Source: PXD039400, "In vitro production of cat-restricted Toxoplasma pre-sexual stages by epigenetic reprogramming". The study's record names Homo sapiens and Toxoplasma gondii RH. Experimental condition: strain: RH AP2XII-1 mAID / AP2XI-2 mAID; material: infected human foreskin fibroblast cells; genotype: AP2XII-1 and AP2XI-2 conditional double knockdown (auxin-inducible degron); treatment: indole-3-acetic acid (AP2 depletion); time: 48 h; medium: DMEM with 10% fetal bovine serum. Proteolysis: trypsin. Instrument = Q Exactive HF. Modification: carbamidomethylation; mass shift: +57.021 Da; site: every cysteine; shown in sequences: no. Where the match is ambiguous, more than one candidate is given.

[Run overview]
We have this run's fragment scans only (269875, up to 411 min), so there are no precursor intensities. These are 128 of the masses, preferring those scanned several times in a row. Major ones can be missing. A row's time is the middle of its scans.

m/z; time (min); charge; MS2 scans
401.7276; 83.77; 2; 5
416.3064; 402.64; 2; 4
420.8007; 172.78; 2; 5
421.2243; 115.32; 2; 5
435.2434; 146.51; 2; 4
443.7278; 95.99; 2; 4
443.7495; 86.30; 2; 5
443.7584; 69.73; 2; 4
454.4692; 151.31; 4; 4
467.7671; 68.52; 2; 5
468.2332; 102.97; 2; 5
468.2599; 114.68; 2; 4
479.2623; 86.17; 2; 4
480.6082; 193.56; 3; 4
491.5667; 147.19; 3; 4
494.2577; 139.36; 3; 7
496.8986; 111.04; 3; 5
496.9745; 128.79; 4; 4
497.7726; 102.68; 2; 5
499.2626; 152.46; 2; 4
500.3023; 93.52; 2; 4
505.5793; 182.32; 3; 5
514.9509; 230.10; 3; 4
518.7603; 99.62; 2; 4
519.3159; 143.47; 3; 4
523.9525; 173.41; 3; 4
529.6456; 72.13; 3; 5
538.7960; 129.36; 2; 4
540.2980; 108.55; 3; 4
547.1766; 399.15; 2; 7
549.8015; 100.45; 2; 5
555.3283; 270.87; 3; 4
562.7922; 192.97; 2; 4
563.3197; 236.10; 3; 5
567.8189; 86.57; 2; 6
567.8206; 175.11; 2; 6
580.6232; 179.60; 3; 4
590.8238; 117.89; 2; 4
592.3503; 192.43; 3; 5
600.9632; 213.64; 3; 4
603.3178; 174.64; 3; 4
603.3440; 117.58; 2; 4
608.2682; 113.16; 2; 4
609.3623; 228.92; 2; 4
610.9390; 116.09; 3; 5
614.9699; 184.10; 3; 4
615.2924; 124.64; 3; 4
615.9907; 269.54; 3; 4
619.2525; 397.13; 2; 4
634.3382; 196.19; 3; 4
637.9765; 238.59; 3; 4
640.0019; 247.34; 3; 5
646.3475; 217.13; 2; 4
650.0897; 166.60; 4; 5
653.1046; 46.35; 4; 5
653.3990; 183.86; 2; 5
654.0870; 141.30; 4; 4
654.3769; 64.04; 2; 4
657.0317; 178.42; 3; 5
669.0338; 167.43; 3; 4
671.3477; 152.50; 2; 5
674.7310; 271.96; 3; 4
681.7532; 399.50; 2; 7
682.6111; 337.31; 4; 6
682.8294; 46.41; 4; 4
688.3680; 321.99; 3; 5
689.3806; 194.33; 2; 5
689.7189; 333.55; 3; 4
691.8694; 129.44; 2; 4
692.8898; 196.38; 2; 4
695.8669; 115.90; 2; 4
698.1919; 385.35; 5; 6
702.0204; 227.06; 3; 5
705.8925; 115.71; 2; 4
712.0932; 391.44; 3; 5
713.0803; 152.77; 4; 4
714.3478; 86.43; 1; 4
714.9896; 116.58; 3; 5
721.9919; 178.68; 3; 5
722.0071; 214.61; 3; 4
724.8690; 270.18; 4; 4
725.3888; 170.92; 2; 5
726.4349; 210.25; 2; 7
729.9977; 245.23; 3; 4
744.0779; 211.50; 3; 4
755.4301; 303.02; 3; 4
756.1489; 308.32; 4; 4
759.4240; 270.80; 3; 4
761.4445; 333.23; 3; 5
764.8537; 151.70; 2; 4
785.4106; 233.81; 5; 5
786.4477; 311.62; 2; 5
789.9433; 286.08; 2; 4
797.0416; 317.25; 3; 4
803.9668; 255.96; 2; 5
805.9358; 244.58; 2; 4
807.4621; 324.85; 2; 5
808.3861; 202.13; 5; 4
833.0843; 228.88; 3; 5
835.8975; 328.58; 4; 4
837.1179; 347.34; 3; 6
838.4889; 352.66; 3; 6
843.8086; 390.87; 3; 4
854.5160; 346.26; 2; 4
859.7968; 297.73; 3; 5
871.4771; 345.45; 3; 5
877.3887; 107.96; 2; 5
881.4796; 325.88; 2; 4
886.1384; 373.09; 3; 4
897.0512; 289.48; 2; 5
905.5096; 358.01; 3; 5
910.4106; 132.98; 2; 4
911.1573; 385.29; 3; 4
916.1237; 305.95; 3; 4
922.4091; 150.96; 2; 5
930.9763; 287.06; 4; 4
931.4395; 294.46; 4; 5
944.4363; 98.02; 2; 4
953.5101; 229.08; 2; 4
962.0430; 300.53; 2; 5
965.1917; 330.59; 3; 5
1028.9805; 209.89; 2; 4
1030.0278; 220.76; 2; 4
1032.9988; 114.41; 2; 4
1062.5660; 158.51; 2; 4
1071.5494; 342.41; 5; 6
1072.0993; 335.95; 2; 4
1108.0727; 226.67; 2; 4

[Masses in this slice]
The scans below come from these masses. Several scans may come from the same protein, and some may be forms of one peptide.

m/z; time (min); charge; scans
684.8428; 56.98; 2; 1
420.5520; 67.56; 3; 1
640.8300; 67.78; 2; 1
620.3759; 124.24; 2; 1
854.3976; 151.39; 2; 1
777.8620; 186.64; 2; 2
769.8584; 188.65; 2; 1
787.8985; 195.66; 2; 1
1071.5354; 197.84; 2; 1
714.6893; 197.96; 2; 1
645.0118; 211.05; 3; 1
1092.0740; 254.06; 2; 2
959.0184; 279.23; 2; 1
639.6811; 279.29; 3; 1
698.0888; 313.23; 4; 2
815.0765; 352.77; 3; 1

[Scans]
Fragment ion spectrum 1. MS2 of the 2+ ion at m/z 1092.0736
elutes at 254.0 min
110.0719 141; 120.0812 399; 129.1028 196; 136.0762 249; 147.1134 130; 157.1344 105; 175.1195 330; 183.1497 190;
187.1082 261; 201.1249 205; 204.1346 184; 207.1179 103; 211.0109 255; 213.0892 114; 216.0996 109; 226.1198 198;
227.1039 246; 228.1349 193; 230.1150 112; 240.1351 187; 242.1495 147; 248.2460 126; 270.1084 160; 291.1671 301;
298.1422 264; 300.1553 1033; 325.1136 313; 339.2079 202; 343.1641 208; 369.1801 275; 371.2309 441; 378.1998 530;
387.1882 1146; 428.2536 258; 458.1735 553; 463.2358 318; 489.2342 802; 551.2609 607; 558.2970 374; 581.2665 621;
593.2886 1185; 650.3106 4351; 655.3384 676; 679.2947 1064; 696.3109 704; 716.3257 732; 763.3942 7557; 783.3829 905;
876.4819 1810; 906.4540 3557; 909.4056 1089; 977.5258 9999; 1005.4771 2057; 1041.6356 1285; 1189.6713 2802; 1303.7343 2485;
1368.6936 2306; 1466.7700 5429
Annotated peaks: 147.1134 is y1 +K, 204.1346 is y2 +G, 291.1671 is y3 +S, 378.1998 is y4 +S, 593.2886 is y6 +SQ, 650.3106 is y7 +G, 763.3942 is y8 +L, 876.4819 is y9 +I, 977.5258 is y10 +T, 1189.6713 is y12 +VI, 1303.7343 is y13 +N, 1466.7700 is y14 +Y, 300.1553 is b3 +LAD, 129.1028 is y1-H2O, 187.1082 is y2-NH3, 489.2342 is y5-NH3, 157.1344 is a2, 216.0996 is int(SQ), 343.1641 is int(ADVG), 371.2309 is int(ILGS), 428.2536 is int(NVIT), 120.0812 is immonium F, 136.0762 is immonium Y
Hits:
1) LADVGFNYNVITILGSQSSGK [0.99]

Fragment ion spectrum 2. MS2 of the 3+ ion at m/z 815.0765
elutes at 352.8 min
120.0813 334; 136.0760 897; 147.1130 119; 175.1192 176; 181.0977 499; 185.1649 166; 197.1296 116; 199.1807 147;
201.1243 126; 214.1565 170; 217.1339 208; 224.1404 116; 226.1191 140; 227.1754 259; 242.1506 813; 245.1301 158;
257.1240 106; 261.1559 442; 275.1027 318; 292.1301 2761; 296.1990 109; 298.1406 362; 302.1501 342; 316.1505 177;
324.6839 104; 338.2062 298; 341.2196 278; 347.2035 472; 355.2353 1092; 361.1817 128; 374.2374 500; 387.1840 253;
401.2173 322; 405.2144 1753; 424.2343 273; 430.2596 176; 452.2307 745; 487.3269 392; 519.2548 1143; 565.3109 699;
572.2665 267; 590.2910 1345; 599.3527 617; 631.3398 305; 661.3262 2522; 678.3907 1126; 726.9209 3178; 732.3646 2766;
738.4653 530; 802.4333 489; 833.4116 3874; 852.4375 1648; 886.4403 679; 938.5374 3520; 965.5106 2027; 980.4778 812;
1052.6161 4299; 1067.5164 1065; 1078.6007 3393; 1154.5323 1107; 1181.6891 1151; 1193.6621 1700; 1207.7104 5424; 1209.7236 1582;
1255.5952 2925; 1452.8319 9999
Annotated peaks: 175.1192 is y1 +R, 347.2035 is y3 +AT, 519.2548 is y5 +GD, 590.2910 is y6 +A, 661.3262 is y7 +A, 732.3646 is y8 +A, 833.4116 is y9 +T, 980.4778 is y10 +F, 1067.5164 is y11 +S, 1154.5323 is y12 +S, 1255.5952 is y13 +T, 316.1505 is b3 +DSI, 387.1840 is b4 +A, 572.2665 is b6 +NA, 298.1406 is b3-H2O, 257.1240 is int(ANA), 120.0813 is immonium F
Hits:
1) DSIANAFLDKLTSSFTAAAGDATR [0.99]

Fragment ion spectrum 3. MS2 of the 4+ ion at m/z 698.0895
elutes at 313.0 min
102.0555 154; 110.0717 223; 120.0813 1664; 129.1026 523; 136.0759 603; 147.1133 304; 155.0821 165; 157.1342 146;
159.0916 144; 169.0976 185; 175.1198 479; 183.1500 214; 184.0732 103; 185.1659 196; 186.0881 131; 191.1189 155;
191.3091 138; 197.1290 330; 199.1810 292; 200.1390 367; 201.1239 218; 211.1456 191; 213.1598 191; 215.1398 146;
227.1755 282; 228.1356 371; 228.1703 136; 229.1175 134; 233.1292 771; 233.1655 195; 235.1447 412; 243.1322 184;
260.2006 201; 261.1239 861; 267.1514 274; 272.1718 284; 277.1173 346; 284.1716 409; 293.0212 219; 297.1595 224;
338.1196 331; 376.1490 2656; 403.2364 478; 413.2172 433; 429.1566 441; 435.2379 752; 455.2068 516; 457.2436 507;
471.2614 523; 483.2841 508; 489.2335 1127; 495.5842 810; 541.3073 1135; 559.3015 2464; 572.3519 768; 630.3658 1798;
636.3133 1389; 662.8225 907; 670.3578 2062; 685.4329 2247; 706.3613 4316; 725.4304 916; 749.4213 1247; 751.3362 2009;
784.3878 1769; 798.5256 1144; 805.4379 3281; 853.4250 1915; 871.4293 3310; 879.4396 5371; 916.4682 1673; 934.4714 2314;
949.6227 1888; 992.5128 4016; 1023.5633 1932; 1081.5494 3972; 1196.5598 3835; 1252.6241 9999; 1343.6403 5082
Annotated peaks: 147.1133 is y1 +K, 284.1716 is y2 +H, 559.3015 is y5 +GFA, 706.3613 is y6 +F, 805.4379 is y7 +V, 934.4714 is y8 +E, 1081.5494 is y9 +F, 1196.5598 is y10 +D, 1343.6403 is y11 +F, 541.3073 is b5, 670.3578 is b6 +E, 784.3878 is b7 +N, 871.4293 is b8 +S, 129.1026 is y1-H2O, 243.1322 is y4-NH3^2, 916.4682 is y8-H2O, 853.4250 is b8-H2O, 169.0976 is int(PA), 201.1239 is int(DL-CO), 229.1175 is int(DL), 233.1292 is int(PY-CO), 261.1239 is int(PY), 277.1173 is int(FE), 376.1490 is int(PYD), 413.2172 is int(PPAF), 489.2335 is int(PYDL), 102.0555 is immonium E, 110.0717 is immonium H, 120.0813 is immonium F, 136.0759 is immonium Y
Hits:
1) KPPAFENSSPYDLFDFEVFGFAHK [0.99]

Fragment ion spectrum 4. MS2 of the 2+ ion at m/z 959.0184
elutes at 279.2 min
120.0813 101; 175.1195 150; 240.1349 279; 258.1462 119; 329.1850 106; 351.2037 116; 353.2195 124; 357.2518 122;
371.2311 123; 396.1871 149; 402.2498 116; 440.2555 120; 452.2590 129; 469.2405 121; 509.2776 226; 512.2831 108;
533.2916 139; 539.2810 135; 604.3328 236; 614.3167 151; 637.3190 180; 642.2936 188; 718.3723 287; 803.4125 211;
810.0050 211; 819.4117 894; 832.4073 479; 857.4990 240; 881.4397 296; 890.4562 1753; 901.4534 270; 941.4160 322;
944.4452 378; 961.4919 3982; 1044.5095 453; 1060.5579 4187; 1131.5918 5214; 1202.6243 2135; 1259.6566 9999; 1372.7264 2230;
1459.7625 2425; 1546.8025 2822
Annotated peaks: 175.1195 is y1 +R, 402.2498 is y3 +VQ, 533.2916 is y4 +M, 604.3328 is y5 +A, 718.3723 is y6 +N, 819.4117 is y7 +T, 890.4562 is y8 +A, 961.4919 is y9 +A, 1060.5579 is y10 +V, 1131.5918 is y11 +A, 1202.6243 is y12 +A, 1259.6566 is y13 +G, 1372.7264 is y14 +L, 1459.7625 is y15 +S, 1546.8025 is y16 +S, 258.1462 is b3 +ASV, 371.2311 is b4 +L, 944.4452 is y9-NH3, 240.1349 is b3-H2O, 353.2195 is b4-H2O, 440.2555 is b5-H2O, 329.1850 is int(SLGA)
Hits:
1) ASVLSSLGAAVAATNAMVQR [0.99]

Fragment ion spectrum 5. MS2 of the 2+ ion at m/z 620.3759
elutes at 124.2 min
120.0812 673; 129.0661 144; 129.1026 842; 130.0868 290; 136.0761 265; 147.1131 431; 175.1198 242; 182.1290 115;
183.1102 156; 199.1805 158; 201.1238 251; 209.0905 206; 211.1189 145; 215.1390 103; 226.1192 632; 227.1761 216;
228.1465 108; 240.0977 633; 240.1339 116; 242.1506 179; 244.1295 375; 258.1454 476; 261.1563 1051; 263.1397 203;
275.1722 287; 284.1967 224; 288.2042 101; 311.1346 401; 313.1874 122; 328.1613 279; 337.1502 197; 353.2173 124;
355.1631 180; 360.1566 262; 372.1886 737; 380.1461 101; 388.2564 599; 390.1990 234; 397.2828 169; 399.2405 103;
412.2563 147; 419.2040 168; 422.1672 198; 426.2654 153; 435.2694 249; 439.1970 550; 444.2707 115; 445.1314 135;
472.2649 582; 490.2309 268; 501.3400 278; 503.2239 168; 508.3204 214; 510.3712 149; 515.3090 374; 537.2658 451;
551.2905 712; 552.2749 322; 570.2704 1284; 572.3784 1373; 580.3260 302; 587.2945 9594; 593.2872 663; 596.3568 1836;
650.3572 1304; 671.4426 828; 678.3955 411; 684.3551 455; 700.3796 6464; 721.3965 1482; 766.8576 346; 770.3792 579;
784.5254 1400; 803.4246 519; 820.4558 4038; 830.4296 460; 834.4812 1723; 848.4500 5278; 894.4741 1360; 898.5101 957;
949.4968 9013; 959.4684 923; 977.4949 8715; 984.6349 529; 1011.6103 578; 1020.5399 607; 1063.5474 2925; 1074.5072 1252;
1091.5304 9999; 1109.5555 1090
Annotated peaks: 147.1131 is y1 +K, 275.1722 is y2 +Q, 388.2564 is y3 +L, 501.3400 is y4 +L, 572.3784 is y5 +A, 671.4426 is y6 +V, 784.5254 is y7 +L, 328.1613 is b3 +QQA, 129.1026 is y1-H2O, 130.0868 is y1-NH3, 258.1454 is y2-NH3, 240.0977 is b2-NH3, 311.1346 is b3-NH3, 439.1970 is b4-NH3, 551.2905 is b5-H2O, 552.2749 is b5-NH3, 650.3572 is b6-H2O, 721.3965 is b7-H2O, 834.4812 is b8-H2O
Hits:
1) QQAQLVALLQK [0.90]
Probable co-eluting peptide: RAPFDLFENK, 2+, precursor 618.82. Ions: 228.1465 is b2, 261.1563 is y2, 390.1990 is y3, 472.2649 is b4, 537.2658 is y4, 587.2945 is b5, 700.3796 is b6

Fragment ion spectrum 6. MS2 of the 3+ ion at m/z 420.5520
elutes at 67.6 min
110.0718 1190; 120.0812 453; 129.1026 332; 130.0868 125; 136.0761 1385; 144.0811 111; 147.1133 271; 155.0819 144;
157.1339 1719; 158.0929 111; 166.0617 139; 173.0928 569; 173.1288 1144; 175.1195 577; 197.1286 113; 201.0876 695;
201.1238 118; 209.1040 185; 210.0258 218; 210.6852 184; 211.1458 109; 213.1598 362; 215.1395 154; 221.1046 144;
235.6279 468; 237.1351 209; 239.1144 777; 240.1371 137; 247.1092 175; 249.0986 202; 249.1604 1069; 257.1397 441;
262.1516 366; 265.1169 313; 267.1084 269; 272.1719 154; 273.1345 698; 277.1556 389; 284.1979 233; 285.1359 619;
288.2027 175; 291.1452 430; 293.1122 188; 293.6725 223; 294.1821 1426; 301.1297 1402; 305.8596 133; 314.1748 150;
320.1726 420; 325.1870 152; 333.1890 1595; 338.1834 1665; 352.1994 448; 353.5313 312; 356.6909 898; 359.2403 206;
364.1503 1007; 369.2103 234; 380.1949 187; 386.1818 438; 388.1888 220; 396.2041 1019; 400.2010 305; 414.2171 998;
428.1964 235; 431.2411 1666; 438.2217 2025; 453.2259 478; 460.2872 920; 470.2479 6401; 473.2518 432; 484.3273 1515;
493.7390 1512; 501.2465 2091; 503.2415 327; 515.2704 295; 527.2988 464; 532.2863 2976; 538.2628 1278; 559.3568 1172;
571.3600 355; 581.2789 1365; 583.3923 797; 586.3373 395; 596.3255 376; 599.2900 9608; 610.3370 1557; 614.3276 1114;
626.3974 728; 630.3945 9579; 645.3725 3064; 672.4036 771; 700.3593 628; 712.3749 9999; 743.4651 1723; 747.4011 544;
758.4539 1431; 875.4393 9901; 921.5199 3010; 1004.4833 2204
Annotated peaks: 175.1195 is y1 +R, 262.1516 is y2 +S, 333.1890 is y3 +A, 470.2479 is y4 +H, 235.6279 is y4^2, 599.2900 is y5 +E, 712.3749 is y6 +L, 356.6909 is y6^2, 875.4393 is y7 +Y, 438.2217 is y7^2, 1004.4833 is y8 +E, 538.2628 is y9^2 +A, 158.0929 is y1-NH3, 453.2259 is y4-NH3, 581.2789 is y5-H2O, 291.1452 is y5-H2O^2, 493.7390 is y8-H2O^2, 157.1339 is a2, 173.0928 is int(AE-CO), 201.0876 is int(AE), 209.1040 is int(HA), 239.1144 is int(EH-CO), 249.0986 is int(EH-H2O), 249.1604 is int(YL-CO), 265.1169 is int(EY-CO), 267.1084 is int(EH), 277.1556 is int(YL), 293.1122 is int(EY), 364.1503 is int(AEY), 380.1949 is int(LEH), 110.0718 is immonium H, 136.0761 is immonium Y
Hits:
1) ALAEYLEHASR [0.99]

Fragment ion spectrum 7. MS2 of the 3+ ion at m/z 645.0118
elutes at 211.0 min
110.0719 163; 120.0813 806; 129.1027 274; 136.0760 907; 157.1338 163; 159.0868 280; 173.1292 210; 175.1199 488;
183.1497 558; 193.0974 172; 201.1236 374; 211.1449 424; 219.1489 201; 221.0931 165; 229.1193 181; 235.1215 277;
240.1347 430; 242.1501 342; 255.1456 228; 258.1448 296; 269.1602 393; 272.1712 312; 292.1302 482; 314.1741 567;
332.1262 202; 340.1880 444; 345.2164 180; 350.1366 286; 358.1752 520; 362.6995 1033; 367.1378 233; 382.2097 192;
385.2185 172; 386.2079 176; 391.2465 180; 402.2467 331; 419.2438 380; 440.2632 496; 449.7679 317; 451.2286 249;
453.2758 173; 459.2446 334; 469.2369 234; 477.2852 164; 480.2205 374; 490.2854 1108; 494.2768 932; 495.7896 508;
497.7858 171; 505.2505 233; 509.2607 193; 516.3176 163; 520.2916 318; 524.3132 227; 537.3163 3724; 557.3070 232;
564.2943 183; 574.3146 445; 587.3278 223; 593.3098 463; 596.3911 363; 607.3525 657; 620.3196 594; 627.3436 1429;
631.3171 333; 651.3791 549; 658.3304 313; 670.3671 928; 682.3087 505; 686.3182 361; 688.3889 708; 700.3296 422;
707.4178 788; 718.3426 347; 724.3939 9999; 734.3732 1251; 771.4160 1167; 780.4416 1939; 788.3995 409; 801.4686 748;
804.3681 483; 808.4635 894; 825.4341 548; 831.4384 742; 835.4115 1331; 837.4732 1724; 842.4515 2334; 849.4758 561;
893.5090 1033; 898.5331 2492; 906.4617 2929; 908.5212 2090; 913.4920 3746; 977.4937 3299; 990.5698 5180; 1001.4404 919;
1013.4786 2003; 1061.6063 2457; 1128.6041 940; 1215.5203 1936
Compared with scan 4, the neutral mass is about 15.99 Da heavier. Recurring here: scan 4's b3, y1 and y3. Shifted by that mass: that scan's y5 to 620.3196, y6 to 734.3732, y7 to 835.4115, y8 to 906.4617, y9 to 977.4937.
Annotated peaks: 175.1199 is y1 +R, 402.2467 is y3 +VQ, 620.3196 is y5 +AM[Oxidation], 734.3732 is y6 +N, 835.4115 is y7 +T, 906.4617 is y8 +A, 977.4937 is y9 +A, 258.1448 is b3 +ASV, 385.2185 is y3-NH3, 670.3671 is y6-CH4SO, 771.4160 is y7-CH4SO, 842.4515 is y8-CH4SO, 913.4920 is y9-CH4SO, 240.1347 is b3-H2O
Hits:
1) ASVLSSLGAAVAATNAM[Oxidation]VQR [0.90]

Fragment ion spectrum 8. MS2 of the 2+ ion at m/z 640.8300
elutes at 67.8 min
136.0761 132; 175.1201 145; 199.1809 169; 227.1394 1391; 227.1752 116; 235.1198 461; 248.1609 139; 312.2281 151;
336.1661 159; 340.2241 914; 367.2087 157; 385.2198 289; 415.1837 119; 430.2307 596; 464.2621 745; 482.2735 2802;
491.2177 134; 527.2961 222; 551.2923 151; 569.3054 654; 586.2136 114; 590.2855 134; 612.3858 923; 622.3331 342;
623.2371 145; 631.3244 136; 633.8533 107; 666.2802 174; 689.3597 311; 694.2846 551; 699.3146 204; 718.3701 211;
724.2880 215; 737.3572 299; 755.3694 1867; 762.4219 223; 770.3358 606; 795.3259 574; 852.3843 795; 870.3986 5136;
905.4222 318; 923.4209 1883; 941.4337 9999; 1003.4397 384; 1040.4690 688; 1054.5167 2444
Annotated peaks: 248.1609 is y2 +TK, 385.2198 is y3 +H, 482.2735 is y4 +P, 569.3054 is y5 +S, 755.3694 is y7 +DA, 870.3986 is y8 +D, 941.4337 is y9 +A, 1054.5167 is y10 +L, 227.1394 is b2 +[Acetyl]-AL, 340.2241 is b3 +L, 367.2087 is y3-H2O, 464.2621 is y4-H2O, 551.2923 is y5-H2O, 622.3331 is y6-H2O, 737.3572 is y7-H2O, 852.3843 is y8-H2O, 923.4209 is y9-H2O, 312.2281 is a3, 199.1809 is int(LL-CO), 227.1752 is int(LL), 235.1198 is int(PH), 336.1661 is int(PHT), 415.1837 is int(LADD)
Hits:
1) [Acetyl]-ALLADDASPHTK [0.99]

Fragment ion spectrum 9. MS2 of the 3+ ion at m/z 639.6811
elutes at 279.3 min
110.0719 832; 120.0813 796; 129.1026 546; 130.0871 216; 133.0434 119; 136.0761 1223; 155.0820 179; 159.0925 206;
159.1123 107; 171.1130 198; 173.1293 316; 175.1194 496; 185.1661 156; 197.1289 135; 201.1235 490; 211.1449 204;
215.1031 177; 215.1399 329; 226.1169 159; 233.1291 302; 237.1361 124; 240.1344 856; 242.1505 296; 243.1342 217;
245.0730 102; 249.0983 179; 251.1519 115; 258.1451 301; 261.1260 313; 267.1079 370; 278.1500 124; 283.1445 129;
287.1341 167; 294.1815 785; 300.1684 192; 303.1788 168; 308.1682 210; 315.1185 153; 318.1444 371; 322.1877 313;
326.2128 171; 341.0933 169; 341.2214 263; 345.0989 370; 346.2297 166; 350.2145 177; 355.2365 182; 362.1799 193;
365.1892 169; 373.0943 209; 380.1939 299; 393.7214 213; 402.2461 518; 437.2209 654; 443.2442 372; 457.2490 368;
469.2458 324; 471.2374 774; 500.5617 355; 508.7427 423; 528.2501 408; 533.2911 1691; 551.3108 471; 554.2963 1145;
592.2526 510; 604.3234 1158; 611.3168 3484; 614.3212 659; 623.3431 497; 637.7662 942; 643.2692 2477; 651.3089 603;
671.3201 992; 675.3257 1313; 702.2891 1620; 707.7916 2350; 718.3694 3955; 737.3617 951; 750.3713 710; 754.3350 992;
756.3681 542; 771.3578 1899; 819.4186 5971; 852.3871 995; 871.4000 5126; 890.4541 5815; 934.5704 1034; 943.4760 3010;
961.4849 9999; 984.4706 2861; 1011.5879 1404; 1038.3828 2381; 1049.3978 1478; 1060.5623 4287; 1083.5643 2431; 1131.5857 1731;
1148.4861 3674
Same neutral mass as scan 4, at another charge and at about the same time. The peaks in common include that scan's y4, y5, y6, y7, y8, y9, y10 and y11.
Annotated peaks: 175.1194 is y1 +R, 303.1788 is y2 +Q, 402.2461 is y3 +V, 533.2911 is y4 +M, 604.3234 is y5 +A, 718.3694 is y6 +N, 819.4186 is y7 +T, 890.4541 is y8 +A, 961.4849 is y9 +A, 1060.5623 is y10 +V, 1131.5857 is y11 +A, 258.1451 is b3 +ASV, 437.2209 is y8-NH3^2, 943.4760 is y9-H2O, 240.1344 is b3-H2O, 171.1130 is int(LG), 173.1293 is int(LS-CO), 201.1235 is int(LS), 242.1505 is int(LGA), 287.1341 is int(ATN)
Hits:
1) ASVLSSLGAAVAATNAMVQR [0.99]

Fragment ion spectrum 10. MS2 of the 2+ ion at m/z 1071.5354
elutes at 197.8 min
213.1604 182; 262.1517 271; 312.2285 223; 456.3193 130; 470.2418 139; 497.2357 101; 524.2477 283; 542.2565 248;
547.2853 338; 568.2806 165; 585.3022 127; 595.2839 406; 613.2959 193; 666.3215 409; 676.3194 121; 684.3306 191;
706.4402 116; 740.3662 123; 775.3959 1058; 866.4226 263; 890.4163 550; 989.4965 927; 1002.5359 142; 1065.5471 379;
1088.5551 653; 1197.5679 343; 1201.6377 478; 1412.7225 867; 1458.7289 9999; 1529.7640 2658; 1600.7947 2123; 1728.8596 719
Annotated peaks: 262.1517 is y2 +SR, 547.2853 is y5 +GID, 676.3194 is y6 +E, 775.3959 is y7 +V, 890.4163 is y8 +D, 989.4965 is y9 +V, 1088.5551 is y10 +V, 1201.6377 is y11 +L, 1458.7289 is y13 +PC, 1529.7640 is y14 +A, 1600.7947 is y15 +A, 1728.8596 is y17 +GA, 542.2565 is b7, 613.2959 is b8 +A, 684.3306 is b9 +A, 524.2477 is b7-H2O, 595.2839 is b8-H2O, 666.3215 is b9-H2O, 585.3022 is a8, 213.1604 is int(LV), 312.2285 is int(LVV), 470.2418 is int(PCLV)
Hits:
1) DGLGAGAAAPCLVVDVEGIDSR [0.99]

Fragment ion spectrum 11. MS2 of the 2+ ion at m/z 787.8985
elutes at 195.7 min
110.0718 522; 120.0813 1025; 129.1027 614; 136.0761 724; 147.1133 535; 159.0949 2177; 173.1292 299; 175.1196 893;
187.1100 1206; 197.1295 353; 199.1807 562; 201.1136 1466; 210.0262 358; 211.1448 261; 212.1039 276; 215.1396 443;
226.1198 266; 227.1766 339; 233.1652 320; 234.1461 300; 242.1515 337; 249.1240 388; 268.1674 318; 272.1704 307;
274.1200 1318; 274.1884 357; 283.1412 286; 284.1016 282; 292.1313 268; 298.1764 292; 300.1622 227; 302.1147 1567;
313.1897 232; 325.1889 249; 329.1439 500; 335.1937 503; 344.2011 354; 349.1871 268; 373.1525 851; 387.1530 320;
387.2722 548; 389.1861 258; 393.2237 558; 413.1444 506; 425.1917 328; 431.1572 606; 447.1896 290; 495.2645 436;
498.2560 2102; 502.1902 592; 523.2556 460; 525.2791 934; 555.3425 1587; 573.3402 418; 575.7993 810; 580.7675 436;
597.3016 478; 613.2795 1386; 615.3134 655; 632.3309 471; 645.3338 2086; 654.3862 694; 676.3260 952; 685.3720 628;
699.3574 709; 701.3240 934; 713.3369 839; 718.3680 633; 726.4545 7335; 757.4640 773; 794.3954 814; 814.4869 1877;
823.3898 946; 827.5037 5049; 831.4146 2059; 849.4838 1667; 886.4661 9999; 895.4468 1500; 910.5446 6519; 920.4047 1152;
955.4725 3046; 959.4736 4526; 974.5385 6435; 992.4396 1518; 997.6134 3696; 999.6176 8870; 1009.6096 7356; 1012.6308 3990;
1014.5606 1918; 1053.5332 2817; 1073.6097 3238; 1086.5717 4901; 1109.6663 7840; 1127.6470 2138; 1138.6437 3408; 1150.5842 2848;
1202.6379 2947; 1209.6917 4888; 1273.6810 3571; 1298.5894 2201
Annotated peaks: 175.1196 is y1 +R, 274.1884 is y2 +V, 387.2722 is y3 +I, 726.4545 is y6 +PLE, 827.5037 is y7 +T, 974.5385 is y8 +M[Oxidation], 1073.6097 is y9 +V, 1202.6379 is y10 +E, 1273.6810 is y11 +A, 302.1147 is b2 +DW, 373.1525 is b3 +A, 502.1902 is b4 +E, 910.5446 is y8-CH4SO, 1009.6096 is y9-CH4SO, 1138.6437 is y10-CH4SO, 1209.6917 is y11-CH4SO, 284.1016 is b2-H2O, 274.1200 is a2, 447.1896 is int(AEVM[Oxidation])
Hits:
1) DWAEVM[Oxidation]TPLEIVR [0.99]

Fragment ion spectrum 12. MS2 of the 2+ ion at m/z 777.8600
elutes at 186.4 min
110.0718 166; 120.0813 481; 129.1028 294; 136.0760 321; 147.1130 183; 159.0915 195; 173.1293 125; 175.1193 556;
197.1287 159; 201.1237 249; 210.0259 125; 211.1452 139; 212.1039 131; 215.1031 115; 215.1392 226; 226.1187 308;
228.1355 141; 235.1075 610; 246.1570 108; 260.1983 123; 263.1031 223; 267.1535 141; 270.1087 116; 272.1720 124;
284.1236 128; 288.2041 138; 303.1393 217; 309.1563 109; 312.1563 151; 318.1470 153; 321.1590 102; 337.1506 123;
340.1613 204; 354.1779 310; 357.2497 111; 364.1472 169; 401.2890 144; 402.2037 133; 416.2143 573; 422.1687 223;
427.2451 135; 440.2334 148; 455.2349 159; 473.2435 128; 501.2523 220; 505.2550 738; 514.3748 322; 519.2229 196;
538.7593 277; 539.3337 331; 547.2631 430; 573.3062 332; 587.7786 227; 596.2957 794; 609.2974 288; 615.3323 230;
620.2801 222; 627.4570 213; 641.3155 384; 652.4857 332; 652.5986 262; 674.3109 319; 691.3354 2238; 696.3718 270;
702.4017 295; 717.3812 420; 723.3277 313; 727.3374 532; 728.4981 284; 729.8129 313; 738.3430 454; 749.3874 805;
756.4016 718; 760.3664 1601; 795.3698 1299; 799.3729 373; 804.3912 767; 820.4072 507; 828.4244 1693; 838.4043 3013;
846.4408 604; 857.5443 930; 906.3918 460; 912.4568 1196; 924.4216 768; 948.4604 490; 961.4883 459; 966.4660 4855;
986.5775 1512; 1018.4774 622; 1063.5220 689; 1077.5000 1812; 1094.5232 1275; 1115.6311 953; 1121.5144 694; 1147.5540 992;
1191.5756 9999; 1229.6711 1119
Annotated peaks: 175.1193 is y1 +R, 505.2550 is y4 +GIC, 691.3354 is y5 +W, 838.4043 is y6 +F, 966.4660 is y7 +Q, 1094.5232 is y8 +Q, 1191.5756 is y9 +P, 596.2957 is y9^2, 263.1031 is b2 +DF, 364.1472 is b3 +T, 674.3109 is y5-NH3, 1077.5000 is y8-NH3, 587.7786 is y9-NH3^2, 235.1075 is a2, 226.1187 is int(PQ), 354.1779 is int(PQQ), 120.0813 is immonium F, 159.0915 is immonium W
Hits:
1) DFTPQQFWGICR [0.90]

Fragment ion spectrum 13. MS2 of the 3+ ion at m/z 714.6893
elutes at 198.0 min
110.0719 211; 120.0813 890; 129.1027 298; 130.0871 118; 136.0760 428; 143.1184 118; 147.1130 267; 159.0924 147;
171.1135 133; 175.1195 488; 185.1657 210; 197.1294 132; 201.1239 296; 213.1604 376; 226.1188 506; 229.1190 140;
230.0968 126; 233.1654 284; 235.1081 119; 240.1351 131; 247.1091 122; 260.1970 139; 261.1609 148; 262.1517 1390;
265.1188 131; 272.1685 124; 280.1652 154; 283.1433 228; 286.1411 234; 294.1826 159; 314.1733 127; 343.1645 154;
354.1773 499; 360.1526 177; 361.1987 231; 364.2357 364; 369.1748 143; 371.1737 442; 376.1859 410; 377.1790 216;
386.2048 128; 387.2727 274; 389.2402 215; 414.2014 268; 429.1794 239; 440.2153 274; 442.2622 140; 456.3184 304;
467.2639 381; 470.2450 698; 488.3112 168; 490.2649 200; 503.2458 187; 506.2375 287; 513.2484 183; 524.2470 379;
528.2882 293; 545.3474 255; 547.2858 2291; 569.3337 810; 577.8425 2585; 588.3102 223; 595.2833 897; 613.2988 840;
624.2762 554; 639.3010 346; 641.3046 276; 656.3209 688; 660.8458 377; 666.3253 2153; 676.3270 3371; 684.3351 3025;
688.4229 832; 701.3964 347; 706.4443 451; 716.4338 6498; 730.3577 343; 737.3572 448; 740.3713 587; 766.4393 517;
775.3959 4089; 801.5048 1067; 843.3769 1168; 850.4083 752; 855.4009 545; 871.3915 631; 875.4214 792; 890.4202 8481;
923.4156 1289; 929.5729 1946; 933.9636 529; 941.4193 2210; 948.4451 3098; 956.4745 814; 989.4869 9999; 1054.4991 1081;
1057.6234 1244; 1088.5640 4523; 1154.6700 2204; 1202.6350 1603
The same neutral mass as scan 10, in a different charge state and at about the same time. Shared peaks include scan 10's b9, y2, y5, y6, y7, y8, y9 and y10.
Annotated peaks: 175.1195 is y1 +R, 262.1517 is y2 +S, 377.1790 is y3 +D, 490.2649 is y4 +I, 547.2858 is y5 +G, 676.3270 is y6 +E, 775.3959 is y7 +V, 890.4202 is y8 +D, 989.4869 is y9 +V, 1088.5640 is y10 +V, 286.1411 is b3 +DGL, 343.1645 is b4 +G, 414.2014 is b5 +A, 613.2988 is b8 +GAA, 684.3351 is b9 +A, 941.4193 is b11 +PC, 1054.4991 is b12 +L, 360.1526 is y3-NH3, 524.2470 is b7-H2O, 595.2833 is b8-H2O, 666.3253 is b9-H2O, 923.4156 is b11-H2O, 386.2048 is a5, 143.1184 is int(GL-CO), 171.1135 is int(GL), 185.1657 is int(LV-CO), 201.1239 is int(VE-CO), 213.1604 is int(LV), 229.1190 is int(VE), 240.1351 is int(AAP), 314.1733 is int(VVD), 371.1737 is int(PCL), 470.2450 is int(PCLV)
Hits:
1) DGLGAGAAAPCLVVDVEGIDSR [0.99]

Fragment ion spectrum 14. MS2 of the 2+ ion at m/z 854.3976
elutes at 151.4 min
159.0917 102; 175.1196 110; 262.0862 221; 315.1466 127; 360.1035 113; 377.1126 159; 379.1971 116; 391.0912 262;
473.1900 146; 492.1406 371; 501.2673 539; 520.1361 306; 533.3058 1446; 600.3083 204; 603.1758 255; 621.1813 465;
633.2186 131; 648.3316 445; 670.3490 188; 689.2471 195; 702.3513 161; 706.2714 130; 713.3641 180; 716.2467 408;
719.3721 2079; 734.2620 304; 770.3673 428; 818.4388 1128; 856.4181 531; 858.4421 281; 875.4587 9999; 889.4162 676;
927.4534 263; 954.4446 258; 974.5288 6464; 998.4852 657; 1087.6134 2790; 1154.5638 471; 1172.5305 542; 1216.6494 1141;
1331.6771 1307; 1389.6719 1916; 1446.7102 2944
Annotated peaks: 175.1196 is y1 +R, 533.3058 is y5, 648.3316 is y6 +D, 719.3721 is y7 +A, 818.4388 is y8 +V, 875.4587 is y9 +G, 974.5288 is y10 +V, 1087.6134 is y11 +L, 1216.6494 is y12 +E, 1331.6771 is y13 +D, 1446.7102 is y14 +D, 262.0862 is b2 +TC, 377.1126 is b3 +D, 492.1406 is b4 +D, 621.1813 is b5 +E, 734.2620 is b6 +L, 858.4421 is y9-NH3, 603.1758 is b5-H2O, 706.2714 is a6, 360.1035 is int(DDE), 391.0912 is int(CDD), 473.1900 is int(DDEL), 520.1361 is int(CDDE)
Hits:
1) TCDDELVGVADSLASR [0.99]

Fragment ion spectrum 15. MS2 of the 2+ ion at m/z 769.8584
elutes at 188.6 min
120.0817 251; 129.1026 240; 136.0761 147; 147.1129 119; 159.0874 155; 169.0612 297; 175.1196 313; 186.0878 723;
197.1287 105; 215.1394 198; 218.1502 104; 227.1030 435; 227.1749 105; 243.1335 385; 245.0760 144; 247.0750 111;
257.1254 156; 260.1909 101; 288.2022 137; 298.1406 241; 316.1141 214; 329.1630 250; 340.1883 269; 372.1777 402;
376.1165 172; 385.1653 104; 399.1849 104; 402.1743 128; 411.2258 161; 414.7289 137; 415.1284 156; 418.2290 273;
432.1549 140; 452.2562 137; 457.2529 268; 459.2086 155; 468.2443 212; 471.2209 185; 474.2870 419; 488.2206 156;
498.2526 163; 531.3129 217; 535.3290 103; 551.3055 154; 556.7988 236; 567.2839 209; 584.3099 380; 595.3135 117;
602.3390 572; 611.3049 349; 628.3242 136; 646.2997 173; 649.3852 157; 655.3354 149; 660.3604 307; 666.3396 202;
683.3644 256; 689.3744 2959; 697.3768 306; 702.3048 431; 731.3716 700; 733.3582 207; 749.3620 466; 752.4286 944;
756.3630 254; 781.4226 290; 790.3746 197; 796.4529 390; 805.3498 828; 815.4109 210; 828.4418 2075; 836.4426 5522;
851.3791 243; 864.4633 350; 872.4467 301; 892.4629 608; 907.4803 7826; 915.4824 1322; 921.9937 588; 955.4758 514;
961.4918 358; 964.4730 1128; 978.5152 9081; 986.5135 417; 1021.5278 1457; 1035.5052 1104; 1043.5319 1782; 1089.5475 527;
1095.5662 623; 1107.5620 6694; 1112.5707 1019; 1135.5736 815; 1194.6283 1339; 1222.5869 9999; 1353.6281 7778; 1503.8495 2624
Annotated peaks: 175.1196 is y1 +R, 288.2022 is y2 +L, 474.2870 is y3 +W, 602.3390 is y4 +Q, 689.3744 is y5 +S, 836.4426 is y6 +F, 907.4803 is y7 +A, 978.5152 is y8 +A, 1107.5620 is y9 +E, 1222.5869 is y10 +D, 1353.6281 is y11 +M, 186.0878 is b2 +GQ, 432.1549 is b4 +MD, 457.2529 is y3-NH3, 961.4918 is y8-NH3, 1089.5475 is y9-H2O, 169.0612 is b2-NH3, 415.1284 is b4-NH3, 245.0760 is int(DE), 247.0750 is int(MD), 316.1141 is int(DEA), 376.1165 is int(MDE), 120.0817 is immonium F
Hits:
1) GQMDEAAFSQWLR [0.99]
Probable co-eluting peptide: LVAANVDLPELQGASPAEIAEAK, 3+, precursor 769.42. Ions: 147.1129 is y1, 218.1502 is y2, 418.2290 is y4, 531.3129 is y5, 660.3604 is y6, 796.4529 is b8, 828.4418 is y8, 915.4824 is y9, 986.5135 is y10, 1043.5319 is y11

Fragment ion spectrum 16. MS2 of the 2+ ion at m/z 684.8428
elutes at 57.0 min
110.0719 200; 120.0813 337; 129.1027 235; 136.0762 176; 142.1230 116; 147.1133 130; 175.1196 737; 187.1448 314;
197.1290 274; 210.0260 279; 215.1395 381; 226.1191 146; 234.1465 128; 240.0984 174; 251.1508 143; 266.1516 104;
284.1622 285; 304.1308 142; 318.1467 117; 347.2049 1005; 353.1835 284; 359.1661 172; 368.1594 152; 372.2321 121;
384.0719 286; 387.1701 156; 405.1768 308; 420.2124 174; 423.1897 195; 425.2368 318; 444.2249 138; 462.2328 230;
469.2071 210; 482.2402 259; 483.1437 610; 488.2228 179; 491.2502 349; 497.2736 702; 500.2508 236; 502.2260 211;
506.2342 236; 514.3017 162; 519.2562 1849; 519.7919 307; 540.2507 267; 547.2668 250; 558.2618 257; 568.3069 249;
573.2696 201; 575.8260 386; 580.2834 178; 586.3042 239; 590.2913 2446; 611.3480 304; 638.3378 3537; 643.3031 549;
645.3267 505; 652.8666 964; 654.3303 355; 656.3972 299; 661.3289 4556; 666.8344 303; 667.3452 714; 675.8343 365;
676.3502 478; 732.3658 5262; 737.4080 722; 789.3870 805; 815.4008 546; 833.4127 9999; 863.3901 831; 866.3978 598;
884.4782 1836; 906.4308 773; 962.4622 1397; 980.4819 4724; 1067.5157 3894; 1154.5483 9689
Against scan 2, the neutral mass is about 1074.54 Da lighter. Recurring here: that scan's y5, y6, y7, y8, y9, y10, y11 and y12.
Annotated peaks: 175.1196 is y1 +R, 347.2049 is y3 +AT, 462.2328 is y4 +D, 519.2562 is y5 +G, 590.2913 is y6 +A, 661.3289 is y7 +A, 732.3658 is y8 +A, 833.4127 is y9 +T, 980.4819 is y10 +F, 1067.5157 is y11 +S, 1154.5483 is y12 +S, 215.1395 is b2 +LT, 444.2249 is y4-H2O, 502.2260 is y5-NH3, 573.2696 is y6-NH3, 815.4008 is y9-H2O, 197.1290 is b2-H2O, 284.1622 is b3-H2O, 187.1448 is a2, 675.8343 is precursor-H2O^2, 423.1897 is int(TSSF), 120.0813 is immonium F
Hits:
1) LTSSFTAAAGDATR [0.99]

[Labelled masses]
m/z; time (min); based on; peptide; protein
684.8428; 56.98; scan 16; LTSSFTAAAGDATR; Protein SEY1 homolog (A0A7J6JZR9)
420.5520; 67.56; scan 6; ALAEYLEHASR; Protein SEY1 homolog (A0A7J6JZR9)
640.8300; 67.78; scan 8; [Acetyl]-ALLADDASPHTK; Protein SEY1 homolog (A0A7J6JZR9)
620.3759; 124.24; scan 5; QQAQLVALLQK; Protein SEY1 homolog (A0A7J6JZR9)
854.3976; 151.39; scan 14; TCDDELVGVADSLASR; Protein SEY1 homolog (A0A7J6JZR9)
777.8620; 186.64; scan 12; DFTPQQFWGICR; Protein SEY1 homolog (A0A7J6JZR9)
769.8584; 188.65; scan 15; GQMDEAAFSQWLR; Protein SEY1 homolog (A0A7J6JZR9)
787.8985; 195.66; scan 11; DWAEVM[Oxidation]TPLEIVR; Protein SEY1 homolog (A0A7J6JZR9)
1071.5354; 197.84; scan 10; DGLGAGAAAPCLVVDVEGIDSR; Protein SEY1 homolog (A0A7J6JZR9)
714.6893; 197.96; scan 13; DGLGAGAAAPCLVVDVEGIDSR; Protein SEY1 homolog (A0A7J6JZR9)
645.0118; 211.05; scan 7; ASVLSSLGAAVAATNAM[Oxidation]VQR; Protein SEY1 homolog (A0A7J6JZR9)
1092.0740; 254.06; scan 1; LADVGFNYNVITILGSQSSGK; Protein SEY1 homolog (A0A7J6JZR9)
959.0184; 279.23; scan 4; ASVLSSLGAAVAATNAMVQR; Protein SEY1 homolog (A0A7J6JZR9)
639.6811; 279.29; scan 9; ASVLSSLGAAVAATNAMVQR; Protein SEY1 homolog (A0A7J6JZR9)
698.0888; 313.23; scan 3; KPPAFENSSPYDLFDFEVFGFAHK; Protein SEY1 homolog (A0A7J6JZR9)
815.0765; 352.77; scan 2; DSIANAFLDKLTSSFTAAAGDATR; Protein SEY1 homolog (A0A7J6JZR9)

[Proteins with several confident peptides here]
- Scans 1, 2, 3, 4, 5, 6, 7, 8, 9, 10, 11, 12, 13, 14, 15 and 16: 13 peptides of Protein SEY1 homolog (TGRH88_053930, A0A7J6JZR9, Toxoplasma gondii). These scans cover residues 2-13, 46-66, 99-120, 192-204, 221-244, 316-348, 354-364, 398-421 and 493-531 of its 893 residues.